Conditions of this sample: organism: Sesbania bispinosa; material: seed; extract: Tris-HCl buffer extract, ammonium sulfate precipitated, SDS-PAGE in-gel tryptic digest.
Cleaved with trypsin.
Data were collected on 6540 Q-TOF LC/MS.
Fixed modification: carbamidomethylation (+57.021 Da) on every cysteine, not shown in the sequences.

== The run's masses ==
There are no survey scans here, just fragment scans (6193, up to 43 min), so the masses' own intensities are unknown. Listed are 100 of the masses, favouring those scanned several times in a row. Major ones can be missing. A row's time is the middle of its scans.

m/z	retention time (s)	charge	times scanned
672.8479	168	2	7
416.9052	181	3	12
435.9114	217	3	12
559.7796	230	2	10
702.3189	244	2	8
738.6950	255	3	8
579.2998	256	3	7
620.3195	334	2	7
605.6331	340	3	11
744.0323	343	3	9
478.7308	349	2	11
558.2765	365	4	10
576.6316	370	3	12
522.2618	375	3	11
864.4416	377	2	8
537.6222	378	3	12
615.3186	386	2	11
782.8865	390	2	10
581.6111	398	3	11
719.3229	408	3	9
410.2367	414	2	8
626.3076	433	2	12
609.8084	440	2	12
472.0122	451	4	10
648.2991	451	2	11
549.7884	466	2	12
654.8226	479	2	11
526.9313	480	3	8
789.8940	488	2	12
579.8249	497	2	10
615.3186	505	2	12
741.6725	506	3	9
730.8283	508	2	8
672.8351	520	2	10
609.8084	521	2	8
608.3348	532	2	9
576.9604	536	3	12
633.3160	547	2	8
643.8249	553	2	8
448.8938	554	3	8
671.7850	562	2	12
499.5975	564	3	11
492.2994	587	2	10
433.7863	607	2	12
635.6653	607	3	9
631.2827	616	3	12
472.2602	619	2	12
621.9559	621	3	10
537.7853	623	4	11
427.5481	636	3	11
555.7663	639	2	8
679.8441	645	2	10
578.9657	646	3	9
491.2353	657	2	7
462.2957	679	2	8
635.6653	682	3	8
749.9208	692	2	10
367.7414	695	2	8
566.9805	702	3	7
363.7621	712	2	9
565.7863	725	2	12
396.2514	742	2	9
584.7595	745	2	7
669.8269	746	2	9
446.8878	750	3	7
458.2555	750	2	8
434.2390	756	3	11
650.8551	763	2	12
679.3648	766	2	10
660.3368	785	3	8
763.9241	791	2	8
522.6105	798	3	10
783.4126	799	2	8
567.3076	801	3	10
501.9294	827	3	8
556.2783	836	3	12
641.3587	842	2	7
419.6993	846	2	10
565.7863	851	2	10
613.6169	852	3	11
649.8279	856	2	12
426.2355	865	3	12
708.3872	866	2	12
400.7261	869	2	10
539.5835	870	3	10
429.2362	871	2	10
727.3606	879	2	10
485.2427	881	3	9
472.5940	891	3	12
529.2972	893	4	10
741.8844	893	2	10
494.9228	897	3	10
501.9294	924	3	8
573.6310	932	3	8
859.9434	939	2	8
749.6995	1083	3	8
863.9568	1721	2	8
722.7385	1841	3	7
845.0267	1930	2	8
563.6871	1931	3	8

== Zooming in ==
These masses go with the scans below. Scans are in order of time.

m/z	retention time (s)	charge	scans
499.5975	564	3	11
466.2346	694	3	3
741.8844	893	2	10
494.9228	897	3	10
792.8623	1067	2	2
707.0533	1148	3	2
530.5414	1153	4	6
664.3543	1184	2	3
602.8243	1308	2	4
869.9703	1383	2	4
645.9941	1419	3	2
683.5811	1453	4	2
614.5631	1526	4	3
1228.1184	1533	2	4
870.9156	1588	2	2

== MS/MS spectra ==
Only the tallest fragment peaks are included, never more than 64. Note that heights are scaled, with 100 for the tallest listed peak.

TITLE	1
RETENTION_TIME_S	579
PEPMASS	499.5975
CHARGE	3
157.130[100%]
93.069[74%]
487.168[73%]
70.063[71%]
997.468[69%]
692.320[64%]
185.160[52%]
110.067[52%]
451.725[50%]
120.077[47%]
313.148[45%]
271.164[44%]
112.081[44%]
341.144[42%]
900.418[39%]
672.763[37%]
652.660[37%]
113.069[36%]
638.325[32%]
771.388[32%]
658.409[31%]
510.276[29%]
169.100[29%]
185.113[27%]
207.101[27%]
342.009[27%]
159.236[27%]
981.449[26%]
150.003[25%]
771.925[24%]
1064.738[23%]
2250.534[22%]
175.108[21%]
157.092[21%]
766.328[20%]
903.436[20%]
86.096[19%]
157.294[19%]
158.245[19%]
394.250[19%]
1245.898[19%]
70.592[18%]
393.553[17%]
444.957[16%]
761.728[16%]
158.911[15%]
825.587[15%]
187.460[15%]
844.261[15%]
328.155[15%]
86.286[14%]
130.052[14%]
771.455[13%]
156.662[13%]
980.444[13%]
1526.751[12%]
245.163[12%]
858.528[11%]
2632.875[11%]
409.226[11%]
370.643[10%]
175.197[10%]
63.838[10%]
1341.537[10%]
Best match: AITTIPENFTPHR (90%)
Marked peaks: 70.063 (imm. P) | 86.096 (imm. L/I) | 120.077 (imm. F) | 157.130 (a2) | 341.144 (int. PEN) | 409.226 (y3) | 510.276 (y4) | 771.388 (y6) | 900.418 (y7) | 980.444 (y8-NH3) | 997.468 (y8)

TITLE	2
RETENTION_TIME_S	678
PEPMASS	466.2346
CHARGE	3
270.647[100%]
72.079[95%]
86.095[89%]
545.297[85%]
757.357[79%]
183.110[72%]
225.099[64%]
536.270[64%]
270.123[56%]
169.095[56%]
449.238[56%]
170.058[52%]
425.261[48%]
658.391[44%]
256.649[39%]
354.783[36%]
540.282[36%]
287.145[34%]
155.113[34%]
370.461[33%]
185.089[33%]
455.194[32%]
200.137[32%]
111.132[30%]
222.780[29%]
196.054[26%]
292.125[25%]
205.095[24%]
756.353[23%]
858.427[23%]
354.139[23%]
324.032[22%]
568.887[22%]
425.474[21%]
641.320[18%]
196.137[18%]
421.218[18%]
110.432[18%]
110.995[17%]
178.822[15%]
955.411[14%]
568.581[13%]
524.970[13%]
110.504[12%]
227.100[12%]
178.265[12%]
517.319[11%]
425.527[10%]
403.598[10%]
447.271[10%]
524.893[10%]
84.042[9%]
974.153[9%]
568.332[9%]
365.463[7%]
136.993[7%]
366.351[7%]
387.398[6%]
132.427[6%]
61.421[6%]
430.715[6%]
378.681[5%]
Best match: QWNLVDTDHLR (90%)
Marked peaks: 72.079 (imm. V) | 84.042 (imm. Q-NH3) | 86.095 (imm. L/I) | 270.647 (y4 2+) | 287.145 (a2) | 354.139 (int. TDH) | 378.681 (y6 2+) | 425.261 (y3) | 540.282 (y4) | 641.320 (b5) | 756.353 (b6) | 955.411 (b8-NH3)

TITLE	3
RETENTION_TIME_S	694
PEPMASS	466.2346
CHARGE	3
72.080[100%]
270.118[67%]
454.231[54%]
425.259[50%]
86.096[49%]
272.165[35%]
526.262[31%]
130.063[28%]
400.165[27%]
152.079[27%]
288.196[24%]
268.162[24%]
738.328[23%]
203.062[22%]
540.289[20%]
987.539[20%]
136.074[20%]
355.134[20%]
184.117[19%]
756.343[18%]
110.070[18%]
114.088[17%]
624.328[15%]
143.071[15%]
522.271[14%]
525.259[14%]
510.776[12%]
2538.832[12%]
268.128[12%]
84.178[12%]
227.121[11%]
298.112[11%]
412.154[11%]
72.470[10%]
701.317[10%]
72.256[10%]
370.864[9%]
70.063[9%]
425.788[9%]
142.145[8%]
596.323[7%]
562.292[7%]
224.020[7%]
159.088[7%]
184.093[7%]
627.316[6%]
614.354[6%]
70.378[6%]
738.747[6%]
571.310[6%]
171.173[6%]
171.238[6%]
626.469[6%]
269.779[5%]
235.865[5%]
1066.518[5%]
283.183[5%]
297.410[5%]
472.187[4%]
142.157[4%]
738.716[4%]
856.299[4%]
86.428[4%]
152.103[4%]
The same precursor as scan 2 and at about the same time. The peaks in common include scan 2's b6, y3 and y4.
Best match: QWNLVDTDHLR (90%)
Marked peaks: 72.080 (imm. V) | 86.096 (imm. L/I) | 110.070 (imm. H) | 288.196 (y2) | 298.112 (b2-NH3) | 412.154 (b3-NH3) | 425.259 (y3) | 522.271 (y4-H2O) | 525.259 (b4-NH3) | 540.289 (y4) | 624.328 (b5-NH3) | 738.328 (b6-H2O) | 756.343 (b6)

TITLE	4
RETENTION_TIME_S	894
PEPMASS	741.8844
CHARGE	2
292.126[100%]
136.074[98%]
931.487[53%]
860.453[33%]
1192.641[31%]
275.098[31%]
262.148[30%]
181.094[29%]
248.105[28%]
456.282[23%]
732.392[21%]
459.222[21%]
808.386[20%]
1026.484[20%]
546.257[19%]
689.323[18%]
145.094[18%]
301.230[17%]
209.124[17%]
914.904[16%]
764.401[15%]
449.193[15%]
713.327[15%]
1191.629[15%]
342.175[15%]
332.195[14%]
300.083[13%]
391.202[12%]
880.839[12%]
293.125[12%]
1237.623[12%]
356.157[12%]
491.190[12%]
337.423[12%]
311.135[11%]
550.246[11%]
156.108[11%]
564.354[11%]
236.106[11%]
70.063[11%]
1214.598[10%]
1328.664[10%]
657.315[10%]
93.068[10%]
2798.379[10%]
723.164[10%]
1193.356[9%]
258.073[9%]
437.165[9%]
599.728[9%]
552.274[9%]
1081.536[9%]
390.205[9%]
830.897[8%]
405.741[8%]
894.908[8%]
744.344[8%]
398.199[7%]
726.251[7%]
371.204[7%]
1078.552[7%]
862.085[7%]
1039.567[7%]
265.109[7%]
Best match: YQLFAQTLQQSR (99%)
Marked peaks: 136.074 (imm. Y) | 262.148 (y2) | 275.098 (b2-NH3) | 292.126 (b2) | 293.125 (b2 iso1) | 332.195 (int. LFA) | 390.205 (y3) | 552.274 (b4) | 732.392 (y6) | 860.453 (y7) | 931.487 (y8) | 1078.552 (y9) | 1191.629 (y10)

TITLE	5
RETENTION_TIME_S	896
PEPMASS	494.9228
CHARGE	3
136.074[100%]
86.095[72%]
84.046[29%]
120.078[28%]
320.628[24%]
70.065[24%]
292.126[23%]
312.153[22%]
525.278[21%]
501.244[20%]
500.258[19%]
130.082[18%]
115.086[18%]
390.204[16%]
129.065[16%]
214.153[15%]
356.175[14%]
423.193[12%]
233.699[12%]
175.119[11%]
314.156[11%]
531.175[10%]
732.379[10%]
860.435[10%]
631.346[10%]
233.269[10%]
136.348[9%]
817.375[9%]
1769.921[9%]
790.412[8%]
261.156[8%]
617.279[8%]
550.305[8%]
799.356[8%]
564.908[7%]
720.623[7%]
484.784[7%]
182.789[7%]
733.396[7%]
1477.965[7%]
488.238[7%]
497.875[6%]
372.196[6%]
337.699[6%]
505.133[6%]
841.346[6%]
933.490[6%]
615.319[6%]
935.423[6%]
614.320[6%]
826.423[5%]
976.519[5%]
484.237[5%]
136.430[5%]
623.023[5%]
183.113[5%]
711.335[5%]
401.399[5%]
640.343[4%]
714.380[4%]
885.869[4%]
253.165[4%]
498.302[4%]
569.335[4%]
The same neutral mass as scan 4, at another charge and at about the same time. Recurring here: scan 4's b2, y3, y6 and y7.
Best match: YQLFAQTLQQSR (99%)
Marked peaks: 84.046 (imm. Q-NH3) | 86.095 (imm. L/I) | 120.078 (imm. F) | 136.074 (imm. Y) | 175.119 (y1) | 261.156 (int. LF) | 292.126 (b2) | 372.196 (y3-H2O) | 390.204 (y3) | 500.258 (y4-H2O) | 501.244 (y4-NH3) | 614.320 (y5-NH3) | 631.346 (y5) | 714.380 (y6-H2O) | 732.379 (y6) | 860.435 (y7)

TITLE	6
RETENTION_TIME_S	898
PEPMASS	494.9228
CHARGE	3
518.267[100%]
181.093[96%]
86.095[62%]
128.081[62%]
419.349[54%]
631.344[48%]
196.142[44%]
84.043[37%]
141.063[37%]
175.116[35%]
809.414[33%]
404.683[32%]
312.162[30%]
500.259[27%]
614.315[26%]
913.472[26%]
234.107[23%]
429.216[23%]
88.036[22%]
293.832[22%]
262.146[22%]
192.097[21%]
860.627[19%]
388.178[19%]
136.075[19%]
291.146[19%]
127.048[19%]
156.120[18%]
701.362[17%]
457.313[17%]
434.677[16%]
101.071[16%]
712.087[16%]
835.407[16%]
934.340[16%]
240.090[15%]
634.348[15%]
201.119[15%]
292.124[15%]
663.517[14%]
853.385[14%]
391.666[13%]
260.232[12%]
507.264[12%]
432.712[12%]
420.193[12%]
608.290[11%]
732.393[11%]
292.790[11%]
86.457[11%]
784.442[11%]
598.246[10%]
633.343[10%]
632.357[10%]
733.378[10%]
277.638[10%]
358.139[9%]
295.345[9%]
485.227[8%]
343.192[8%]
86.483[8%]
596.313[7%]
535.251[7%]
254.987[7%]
Same precursor as scan 5 and at about the same time. The peaks in common include scan 5's b2, y1, y5 and y6.
Best match: YQLFAQTLQQSR (99%)
Marked peaks: 84.043 (imm. Q-NH3) | 86.095 (imm. L/I) | 101.071 (imm. Q) | 136.075 (imm. Y) | 175.116 (y1) | 262.146 (y2) | 292.124 (b2) | 343.192 (int. QTL) | 388.178 (b3-NH3) | 500.259 (y4-H2O) | 518.267 (y4) | 535.251 (b4-NH3) | 596.313 (y10 2+) | 614.315 (y5-NH3) | 631.344 (y5) | 632.357 (y5 iso1) | 732.393 (y6) | 913.472 (y8-H2O)

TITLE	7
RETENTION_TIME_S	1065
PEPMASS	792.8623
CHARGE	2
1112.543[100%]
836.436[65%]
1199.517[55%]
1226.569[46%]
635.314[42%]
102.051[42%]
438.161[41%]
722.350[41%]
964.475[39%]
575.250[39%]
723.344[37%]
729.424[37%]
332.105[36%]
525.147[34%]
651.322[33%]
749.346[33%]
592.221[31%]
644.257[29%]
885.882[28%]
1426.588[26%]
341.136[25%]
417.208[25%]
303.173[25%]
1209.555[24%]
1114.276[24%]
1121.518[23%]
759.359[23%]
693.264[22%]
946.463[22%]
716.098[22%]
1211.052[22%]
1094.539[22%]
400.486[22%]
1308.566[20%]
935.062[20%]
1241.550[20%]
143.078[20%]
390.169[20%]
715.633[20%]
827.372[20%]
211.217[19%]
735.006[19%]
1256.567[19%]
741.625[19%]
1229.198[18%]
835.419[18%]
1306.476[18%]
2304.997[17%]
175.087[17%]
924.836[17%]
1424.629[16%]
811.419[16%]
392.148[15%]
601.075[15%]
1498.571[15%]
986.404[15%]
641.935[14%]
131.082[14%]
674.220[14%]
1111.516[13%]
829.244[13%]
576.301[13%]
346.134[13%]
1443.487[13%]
Best match: AASEEFDLSAFNAGR (99%)
Marked peaks: 102.051 (imm. E) | 143.078 (b2) | 303.173 (y3) | 341.136 (b4-H2O) | 417.208 (y4) | 635.314 (y6) | 722.350 (y7) | 723.344 (y7 iso1) | 835.419 (y8) | 1209.555 (y11-NH3) | 1226.569 (y11) | 1424.629 (y13-H2O)

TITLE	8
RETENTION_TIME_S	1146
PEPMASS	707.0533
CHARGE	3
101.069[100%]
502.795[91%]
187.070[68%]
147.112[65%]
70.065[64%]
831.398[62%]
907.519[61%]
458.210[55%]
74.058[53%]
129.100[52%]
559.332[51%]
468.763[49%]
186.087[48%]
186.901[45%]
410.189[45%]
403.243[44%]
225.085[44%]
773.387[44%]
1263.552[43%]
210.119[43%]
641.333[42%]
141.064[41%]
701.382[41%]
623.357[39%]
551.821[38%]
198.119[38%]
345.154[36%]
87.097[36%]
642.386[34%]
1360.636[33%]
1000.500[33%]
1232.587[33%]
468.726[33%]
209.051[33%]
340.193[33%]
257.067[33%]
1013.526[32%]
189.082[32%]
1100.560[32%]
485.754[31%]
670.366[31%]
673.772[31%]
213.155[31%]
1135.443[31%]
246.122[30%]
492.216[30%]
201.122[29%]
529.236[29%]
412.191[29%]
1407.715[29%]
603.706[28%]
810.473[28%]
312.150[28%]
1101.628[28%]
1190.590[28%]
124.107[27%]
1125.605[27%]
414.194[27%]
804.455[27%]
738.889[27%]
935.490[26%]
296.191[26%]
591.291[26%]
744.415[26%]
Best match: TDGEQVLKFPPPHVIQVSK (90%)
Marked peaks: 70.065 (imm. P) | 74.058 (y1 2+) | 101.069 (imm. Q) | 129.100 (y1-H2O) | 147.112 (y1) | 189.082 (a2) | 414.194 (int. GEQV) | 502.795 (y9 2+) | 701.382 (parent-NH3 3+) | 773.387 (b14 2+) | 810.473 (y7) | 907.519 (y8) | 1000.500 (b9-H2O) | 1101.628 (y10)

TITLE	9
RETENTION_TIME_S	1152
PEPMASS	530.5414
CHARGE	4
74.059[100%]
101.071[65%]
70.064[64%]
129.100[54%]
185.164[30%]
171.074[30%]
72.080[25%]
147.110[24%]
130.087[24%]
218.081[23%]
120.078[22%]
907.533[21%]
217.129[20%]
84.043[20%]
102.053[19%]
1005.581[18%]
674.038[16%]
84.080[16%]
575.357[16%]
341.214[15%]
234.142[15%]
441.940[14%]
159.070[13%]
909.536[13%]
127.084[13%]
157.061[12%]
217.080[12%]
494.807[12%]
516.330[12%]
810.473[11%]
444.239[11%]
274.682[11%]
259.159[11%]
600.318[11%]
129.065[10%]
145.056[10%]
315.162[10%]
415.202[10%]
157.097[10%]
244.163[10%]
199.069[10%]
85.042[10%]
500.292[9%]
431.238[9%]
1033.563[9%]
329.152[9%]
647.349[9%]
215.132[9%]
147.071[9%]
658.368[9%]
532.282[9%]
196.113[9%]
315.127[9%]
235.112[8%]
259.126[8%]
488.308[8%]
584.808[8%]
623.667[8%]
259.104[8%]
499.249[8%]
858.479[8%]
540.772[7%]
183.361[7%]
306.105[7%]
Same neutral mass as scan 8, at another charge and at about the same time. The peaks in common include scan 8's y1, y1 2+, y7 and y8.
Best match: TDGEQVLKFPPPHVIQVSK (90%)
Marked peaks: 70.064 (imm. P) | 72.080 (imm. V) | 74.059 (y1 2+) | 84.043 (imm. E-H2O) | 84.080 (imm. K-NH3) | 101.071 (imm. Q) | 102.053 (imm. E) | 120.078 (imm. F) | 129.100 (y1-H2O) | 130.087 (y1-NH3) | 147.110 (y1) | 199.069 (b2-H2O) | 217.080 (b2) | 234.142 (y2) | 315.127 (int. GEQ) | 315.162 (int. QVS) | 341.214 (int. QVL) | 431.238 (int. PPHV) | 444.239 (y4-NH3) | 810.473 (y7) | 907.533 (y8)

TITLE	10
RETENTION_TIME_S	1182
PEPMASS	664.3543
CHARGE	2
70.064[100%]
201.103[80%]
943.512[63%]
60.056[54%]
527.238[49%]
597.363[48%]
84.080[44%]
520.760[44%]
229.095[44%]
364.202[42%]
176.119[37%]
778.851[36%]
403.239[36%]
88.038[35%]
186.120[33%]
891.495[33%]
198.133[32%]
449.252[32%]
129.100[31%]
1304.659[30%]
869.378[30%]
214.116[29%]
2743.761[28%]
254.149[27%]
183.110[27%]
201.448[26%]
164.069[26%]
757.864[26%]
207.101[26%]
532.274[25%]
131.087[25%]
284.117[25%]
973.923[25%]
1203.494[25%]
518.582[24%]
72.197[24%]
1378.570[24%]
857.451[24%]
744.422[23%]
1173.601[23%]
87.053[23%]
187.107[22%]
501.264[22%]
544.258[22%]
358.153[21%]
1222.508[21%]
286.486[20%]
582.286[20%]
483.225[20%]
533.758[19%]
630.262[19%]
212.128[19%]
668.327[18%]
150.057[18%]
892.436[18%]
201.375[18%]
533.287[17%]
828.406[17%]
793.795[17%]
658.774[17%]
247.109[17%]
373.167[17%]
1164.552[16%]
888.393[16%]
Best match: GVPMEAIVEQVR (60%); another sequence or form (40%)
Marked peaks: 70.064 (imm. P) | 129.100 (a2) | 254.149 (b3) | 943.512 (y8)

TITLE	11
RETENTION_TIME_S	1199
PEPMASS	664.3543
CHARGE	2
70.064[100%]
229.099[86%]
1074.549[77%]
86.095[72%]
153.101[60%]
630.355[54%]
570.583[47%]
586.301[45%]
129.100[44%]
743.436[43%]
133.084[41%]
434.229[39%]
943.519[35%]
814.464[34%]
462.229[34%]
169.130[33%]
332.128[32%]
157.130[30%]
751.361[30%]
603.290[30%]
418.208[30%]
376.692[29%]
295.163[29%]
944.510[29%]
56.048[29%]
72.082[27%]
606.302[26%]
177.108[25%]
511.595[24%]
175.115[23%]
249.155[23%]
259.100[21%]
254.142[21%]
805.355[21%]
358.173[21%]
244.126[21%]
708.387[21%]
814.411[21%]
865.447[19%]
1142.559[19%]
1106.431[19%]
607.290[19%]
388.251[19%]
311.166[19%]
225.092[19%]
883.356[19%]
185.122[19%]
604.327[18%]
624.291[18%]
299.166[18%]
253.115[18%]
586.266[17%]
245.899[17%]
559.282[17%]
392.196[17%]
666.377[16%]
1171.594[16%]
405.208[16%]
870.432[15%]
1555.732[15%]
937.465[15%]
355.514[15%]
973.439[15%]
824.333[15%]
Best match: GVPMEAIVEQVR (90%)
Marked peaks: 70.064 (imm. P) | 72.082 (imm. V) | 86.095 (imm. L/I) | 129.100 (a2) | 175.115 (y1) | 254.142 (b3) | 586.301 (y10 2+) | 630.355 (y5) | 743.436 (y6) | 814.464 (y7) | 943.519 (y8) | 944.510 (y8 iso1) | 1074.549 (y9) | 1171.594 (y10)

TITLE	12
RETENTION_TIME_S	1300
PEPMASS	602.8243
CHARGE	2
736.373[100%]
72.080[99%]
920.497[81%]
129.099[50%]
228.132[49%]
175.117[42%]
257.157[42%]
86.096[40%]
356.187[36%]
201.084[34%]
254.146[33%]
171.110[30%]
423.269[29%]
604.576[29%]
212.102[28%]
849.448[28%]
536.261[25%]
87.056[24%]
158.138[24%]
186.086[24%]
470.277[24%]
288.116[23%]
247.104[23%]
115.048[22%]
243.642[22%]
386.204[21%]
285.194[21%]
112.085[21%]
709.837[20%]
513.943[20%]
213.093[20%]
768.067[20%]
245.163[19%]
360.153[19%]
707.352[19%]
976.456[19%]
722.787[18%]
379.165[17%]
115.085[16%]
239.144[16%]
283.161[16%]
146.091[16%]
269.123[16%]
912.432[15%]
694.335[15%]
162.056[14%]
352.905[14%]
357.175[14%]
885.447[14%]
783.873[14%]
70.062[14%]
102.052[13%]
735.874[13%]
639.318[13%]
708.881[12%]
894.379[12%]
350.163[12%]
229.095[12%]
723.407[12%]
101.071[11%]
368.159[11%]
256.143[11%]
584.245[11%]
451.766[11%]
Best match: GAGVAIPMFSVR (99%)
Marked peaks: 70.062 (imm. P) | 72.080 (imm. V) | 86.096 (imm. L/I) | 101.071 (a2) | 112.085 (imm. R-NH3) | 175.117 (y1) | 186.086 (b3) | 228.132 (int. AGV) | 257.157 (y2-NH3) | 356.187 (b5) | 639.318 (y5) | 736.373 (y6) | 849.448 (y7) | 920.497 (y8)

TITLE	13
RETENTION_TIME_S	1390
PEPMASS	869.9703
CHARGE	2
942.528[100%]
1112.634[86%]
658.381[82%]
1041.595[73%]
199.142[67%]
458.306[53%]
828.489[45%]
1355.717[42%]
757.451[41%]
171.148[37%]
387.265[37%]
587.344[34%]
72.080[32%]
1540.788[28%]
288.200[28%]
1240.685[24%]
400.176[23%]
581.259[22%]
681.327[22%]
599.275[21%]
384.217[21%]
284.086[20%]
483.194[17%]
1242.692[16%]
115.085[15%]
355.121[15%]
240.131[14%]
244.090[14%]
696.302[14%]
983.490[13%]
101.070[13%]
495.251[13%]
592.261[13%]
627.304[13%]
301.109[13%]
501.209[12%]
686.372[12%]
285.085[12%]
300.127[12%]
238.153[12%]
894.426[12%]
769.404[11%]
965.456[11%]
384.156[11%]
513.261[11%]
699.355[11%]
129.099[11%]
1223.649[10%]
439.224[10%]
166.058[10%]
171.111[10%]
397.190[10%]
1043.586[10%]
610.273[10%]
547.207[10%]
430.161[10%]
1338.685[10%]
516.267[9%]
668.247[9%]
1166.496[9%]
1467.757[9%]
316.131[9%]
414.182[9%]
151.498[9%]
Best match: VVGQDQAVNAVAEAVLR (99%)
Marked peaks: 72.080 (imm. V) | 101.070 (imm. Q) | 171.111 (int. AV) | 171.148 (a2) | 199.142 (b2) | 238.153 (b3-H2O) | 244.090 (int. QD) | 288.200 (y2) | 301.109 (int. GQD) | 384.217 (b4) | 387.265 (y3) | 400.176 (int. VGQD) | 458.306 (y4) | 587.344 (y5) | 610.273 (b6-NH3) | 627.304 (b6) | 658.381 (y6) | 757.451 (y7) | 828.489 (y8) | 894.426 (b9-NH3) | 942.528 (y9) | 965.456 (b10-NH3) | 1041.595 (y10) | 1112.634 (y11) | 1223.649 (y12-NH3) | 1240.685 (y12) | 1338.685 (y13-NH3) | 1355.717 (y13) | 1540.788 (y15)

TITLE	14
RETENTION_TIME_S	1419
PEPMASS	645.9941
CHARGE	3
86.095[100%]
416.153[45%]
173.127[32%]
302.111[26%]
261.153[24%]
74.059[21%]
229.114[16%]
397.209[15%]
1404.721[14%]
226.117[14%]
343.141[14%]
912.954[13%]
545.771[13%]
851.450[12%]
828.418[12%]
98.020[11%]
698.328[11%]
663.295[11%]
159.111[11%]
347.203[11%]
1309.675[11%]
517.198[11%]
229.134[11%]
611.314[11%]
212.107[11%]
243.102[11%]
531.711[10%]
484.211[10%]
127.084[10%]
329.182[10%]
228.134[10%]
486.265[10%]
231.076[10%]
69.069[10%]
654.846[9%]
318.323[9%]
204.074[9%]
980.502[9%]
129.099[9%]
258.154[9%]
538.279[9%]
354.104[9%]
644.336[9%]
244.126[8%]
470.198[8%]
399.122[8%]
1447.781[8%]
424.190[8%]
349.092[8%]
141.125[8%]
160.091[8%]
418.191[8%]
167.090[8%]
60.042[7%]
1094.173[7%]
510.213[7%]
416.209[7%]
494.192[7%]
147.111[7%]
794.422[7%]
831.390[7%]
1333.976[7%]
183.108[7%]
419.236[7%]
Best match: INDWVSLQESFDKINK (99%)
Marked peaks: 60.042 (imm. S) | 74.059 (y1 2+) | 86.095 (imm. L/I) | 129.099 (y1-H2O) | 147.111 (y1) | 228.134 (b2) | 244.126 (y2-NH3) | 261.153 (y2) | 329.182 (int. SLQ) | 416.153 (int. NDW) | 486.265 (int. WVSL) | 545.771 (y9-H2O 2+) | 611.314 (y10 2+) | 654.846 (y11 2+) | 828.418 (b7) | 851.450 (y7) | 980.502 (y8)

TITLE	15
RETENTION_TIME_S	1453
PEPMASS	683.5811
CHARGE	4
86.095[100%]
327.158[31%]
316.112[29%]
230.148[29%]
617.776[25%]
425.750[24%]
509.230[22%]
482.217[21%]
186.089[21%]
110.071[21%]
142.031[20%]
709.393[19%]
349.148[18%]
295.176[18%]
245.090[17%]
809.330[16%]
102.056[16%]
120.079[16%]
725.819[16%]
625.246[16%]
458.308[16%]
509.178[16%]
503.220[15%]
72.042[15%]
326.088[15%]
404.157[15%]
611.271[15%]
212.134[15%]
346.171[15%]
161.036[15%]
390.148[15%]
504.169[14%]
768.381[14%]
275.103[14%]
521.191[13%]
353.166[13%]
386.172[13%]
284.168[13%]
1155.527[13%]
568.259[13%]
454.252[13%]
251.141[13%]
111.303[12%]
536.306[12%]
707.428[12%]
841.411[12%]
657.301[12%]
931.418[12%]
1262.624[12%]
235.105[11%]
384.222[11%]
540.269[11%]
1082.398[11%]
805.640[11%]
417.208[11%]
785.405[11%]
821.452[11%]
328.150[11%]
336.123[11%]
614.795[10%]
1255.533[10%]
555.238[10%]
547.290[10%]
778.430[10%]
Best match: NAYCLLNFGDSITTDHISPAGSIHK (90%)
Marked peaks: 86.095 (imm. L/I) | 110.071 (imm. H) | 120.079 (imm. F) | 186.089 (b2) | 284.168 (y2) | 349.148 (b3) | 509.178 (b4) | 709.393 (y7) | 1255.533 (b11) | 1262.624 (y12)

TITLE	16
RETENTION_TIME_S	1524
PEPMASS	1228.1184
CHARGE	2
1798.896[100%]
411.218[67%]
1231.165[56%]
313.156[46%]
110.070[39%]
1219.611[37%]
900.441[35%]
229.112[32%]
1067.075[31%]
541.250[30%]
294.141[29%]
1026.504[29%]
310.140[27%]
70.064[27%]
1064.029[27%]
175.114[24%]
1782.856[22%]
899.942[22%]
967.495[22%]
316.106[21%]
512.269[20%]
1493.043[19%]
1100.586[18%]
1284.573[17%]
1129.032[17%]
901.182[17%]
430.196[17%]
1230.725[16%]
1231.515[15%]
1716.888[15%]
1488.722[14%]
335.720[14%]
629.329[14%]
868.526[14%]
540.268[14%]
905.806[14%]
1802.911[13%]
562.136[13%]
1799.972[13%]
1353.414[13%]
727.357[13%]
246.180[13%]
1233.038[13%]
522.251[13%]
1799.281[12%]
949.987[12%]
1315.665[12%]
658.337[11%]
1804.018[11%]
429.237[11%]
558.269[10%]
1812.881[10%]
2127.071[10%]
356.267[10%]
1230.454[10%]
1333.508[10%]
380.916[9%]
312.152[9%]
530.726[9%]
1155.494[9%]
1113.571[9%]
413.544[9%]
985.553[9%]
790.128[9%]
Best match: ETVVEVPNVSWDDIGGLENVKR (90%)
Marked peaks: 70.064 (imm. P) | 175.114 (y1) | 312.152 (b3-H2O) | 411.218 (b4-H2O) | 429.237 (b4) | 540.268 (b5-H2O) | 558.269 (b5) | 899.942 (y16 2+) | 900.441 (y16 2+ iso1) | 967.495 (b9) | 985.553 (y9) | 1100.586 (y10) | 1219.611 (parent-NH3 2+) | 1488.722 (y13) | 1798.896 (y16)

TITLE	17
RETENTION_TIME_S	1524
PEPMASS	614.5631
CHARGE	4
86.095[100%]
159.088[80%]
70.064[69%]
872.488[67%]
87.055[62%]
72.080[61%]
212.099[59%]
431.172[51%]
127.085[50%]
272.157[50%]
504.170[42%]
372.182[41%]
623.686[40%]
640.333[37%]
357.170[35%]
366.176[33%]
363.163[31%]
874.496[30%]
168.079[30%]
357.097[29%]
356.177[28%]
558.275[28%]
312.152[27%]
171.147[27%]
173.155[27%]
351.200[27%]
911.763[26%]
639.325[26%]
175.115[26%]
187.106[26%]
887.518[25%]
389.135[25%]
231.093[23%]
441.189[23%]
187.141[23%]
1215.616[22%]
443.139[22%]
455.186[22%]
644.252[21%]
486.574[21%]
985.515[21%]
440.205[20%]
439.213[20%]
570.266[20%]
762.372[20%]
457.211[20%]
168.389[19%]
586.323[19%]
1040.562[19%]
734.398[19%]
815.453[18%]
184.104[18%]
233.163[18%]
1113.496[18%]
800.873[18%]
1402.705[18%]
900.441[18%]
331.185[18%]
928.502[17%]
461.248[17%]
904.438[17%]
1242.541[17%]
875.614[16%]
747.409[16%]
Best match: ETVVEVPNVSWDDIGGLENVKR (90%)
Marked peaks: 70.064 (imm. P) | 72.080 (imm. V) | 86.095 (imm. L/I) | 87.055 (imm. N) | 159.088 (imm. W) | 175.115 (y1) | 231.093 (b2) | 312.152 (b3-H2O) | 357.170 (int. LEN) | 389.135 (int. SWD) | 440.205 (int. EVPN) | 504.170 (int. SWDD) | 558.275 (b5) | 639.325 (b6-H2O) | 815.453 (y7) | 872.488 (y8) | 1215.616 (y11)

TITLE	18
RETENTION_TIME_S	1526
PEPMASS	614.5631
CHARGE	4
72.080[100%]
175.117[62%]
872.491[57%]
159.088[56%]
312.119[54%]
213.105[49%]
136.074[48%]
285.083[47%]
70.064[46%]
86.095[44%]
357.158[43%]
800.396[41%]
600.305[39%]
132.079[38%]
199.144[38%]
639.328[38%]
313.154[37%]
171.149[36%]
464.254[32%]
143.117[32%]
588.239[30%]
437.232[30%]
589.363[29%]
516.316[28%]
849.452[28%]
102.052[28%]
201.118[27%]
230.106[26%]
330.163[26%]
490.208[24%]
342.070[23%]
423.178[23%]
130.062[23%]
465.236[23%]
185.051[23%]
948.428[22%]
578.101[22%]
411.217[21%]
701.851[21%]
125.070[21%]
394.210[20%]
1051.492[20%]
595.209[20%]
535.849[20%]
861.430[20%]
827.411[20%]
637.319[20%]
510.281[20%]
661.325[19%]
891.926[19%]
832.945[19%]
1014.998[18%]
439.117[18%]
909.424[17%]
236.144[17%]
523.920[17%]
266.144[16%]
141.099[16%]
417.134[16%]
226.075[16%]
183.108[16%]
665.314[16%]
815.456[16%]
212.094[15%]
Same precursor as scan 17 and at about the same time. Shared peaks include that scan's y1, y7 and y8.
Best match: ETVVEVPNVSWDDIGGLENVKR (90%)
Marked peaks: 70.064 (imm. P) | 72.080 (imm. V) | 86.095 (imm. L/I) | 102.052 (a1) | 159.088 (imm. W) | 175.117 (y1) | 330.163 (b3) | 411.217 (b4-H2O) | 417.134 (int. WDD) | 516.316 (y4) | 600.305 (y16 3+) | 639.328 (b6-H2O) | 815.456 (y7) | 872.491 (y8)

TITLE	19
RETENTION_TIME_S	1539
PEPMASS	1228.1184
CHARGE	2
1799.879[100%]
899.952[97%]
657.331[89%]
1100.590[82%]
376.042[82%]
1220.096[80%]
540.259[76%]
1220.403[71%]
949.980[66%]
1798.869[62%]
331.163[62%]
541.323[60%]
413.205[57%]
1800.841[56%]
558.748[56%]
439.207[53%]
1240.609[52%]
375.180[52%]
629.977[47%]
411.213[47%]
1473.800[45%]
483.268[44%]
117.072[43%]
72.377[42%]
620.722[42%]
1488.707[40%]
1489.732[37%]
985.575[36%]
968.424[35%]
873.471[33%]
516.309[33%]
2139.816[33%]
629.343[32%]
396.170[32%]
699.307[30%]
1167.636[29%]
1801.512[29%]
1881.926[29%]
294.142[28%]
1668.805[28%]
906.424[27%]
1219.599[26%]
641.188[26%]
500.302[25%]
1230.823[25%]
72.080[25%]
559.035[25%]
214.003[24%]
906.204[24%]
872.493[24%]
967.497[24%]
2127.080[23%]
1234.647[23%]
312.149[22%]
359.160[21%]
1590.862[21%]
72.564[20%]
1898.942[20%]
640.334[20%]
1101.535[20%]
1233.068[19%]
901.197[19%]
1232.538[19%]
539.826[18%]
The same precursor as scan 16 and at about the same time. Recurring here: scan 16's b9, y9, y10, y13, y16 and y16 2+.
Best match: ETVVEVPNVSWDDIGGLENVKR (90%)
Marked peaks: 72.080 (imm. V) | 312.149 (b3-H2O) | 411.213 (b4-H2O) | 516.309 (y4) | 540.259 (b5-H2O) | 629.343 (a6) | 657.331 (b6) | 699.307 (int. PNVSWD) | 872.493 (y8) | 899.952 (y16 2+) | 967.497 (b9) | 985.575 (y9) | 1100.590 (y10) | 1219.599 (parent-NH3 2+) | 1240.609 (b11) | 1488.707 (y13) | 1489.732 (y13 iso1) | 1798.869 (y16) | 1799.879 (y16 iso1)

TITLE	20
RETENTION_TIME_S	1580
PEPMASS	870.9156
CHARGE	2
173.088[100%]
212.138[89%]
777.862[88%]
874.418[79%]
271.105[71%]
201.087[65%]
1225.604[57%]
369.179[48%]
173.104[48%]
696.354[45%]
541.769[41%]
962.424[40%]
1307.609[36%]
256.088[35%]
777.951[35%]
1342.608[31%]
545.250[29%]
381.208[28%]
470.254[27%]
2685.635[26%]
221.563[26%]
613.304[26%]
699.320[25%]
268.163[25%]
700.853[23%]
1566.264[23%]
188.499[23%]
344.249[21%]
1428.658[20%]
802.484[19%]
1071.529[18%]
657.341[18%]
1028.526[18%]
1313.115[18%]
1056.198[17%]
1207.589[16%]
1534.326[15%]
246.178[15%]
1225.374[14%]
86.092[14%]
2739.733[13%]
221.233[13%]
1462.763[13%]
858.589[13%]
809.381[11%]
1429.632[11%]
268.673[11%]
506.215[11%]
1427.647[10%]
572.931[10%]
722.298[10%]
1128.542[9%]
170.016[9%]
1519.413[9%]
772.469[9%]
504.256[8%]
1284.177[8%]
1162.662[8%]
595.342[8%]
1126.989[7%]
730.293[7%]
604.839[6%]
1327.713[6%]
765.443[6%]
Best match: EALSDPGDFLLSDFSK (90%)
Marked peaks: 173.088 (a2) | 201.087 (b2) | 381.208 (y3) | 470.254 (y8-NH3 2+) | 696.354 (y6) | 1071.529 (y9) | 1128.542 (y10) | 1207.589 (y11-H2O) | 1225.604 (y11) | 1342.608 (b13-H2O) | 1427.647 (y13)

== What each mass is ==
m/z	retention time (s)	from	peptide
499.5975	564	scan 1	AITTIPENFTPHR
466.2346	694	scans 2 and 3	QWNLVDTDHLR
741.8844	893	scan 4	YQLFAQTLQQSR
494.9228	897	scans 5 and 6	YQLFAQTLQQSR
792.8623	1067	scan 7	AASEEFDLSAFNAGR
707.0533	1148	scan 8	TDGEQVLKFPPPHVIQVSK
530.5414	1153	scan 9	TDGEQVLKFPPPHVIQVSK
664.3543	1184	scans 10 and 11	GVPMEAIVEQVR
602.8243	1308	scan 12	GAGVAIPMFSVR
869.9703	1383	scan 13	VVGQDQAVNAVAEAVLR
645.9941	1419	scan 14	INDWVSLQESFDKINK
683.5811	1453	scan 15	NAYCLLNFGDSITTDHISPAGSIHK
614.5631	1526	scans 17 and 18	ETVVEVPNVSWDDIGGLENVKR
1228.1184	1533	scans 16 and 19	ETVVEVPNVSWDDIGGLENVKR
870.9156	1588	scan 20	EALSDPGDFLLSDFSK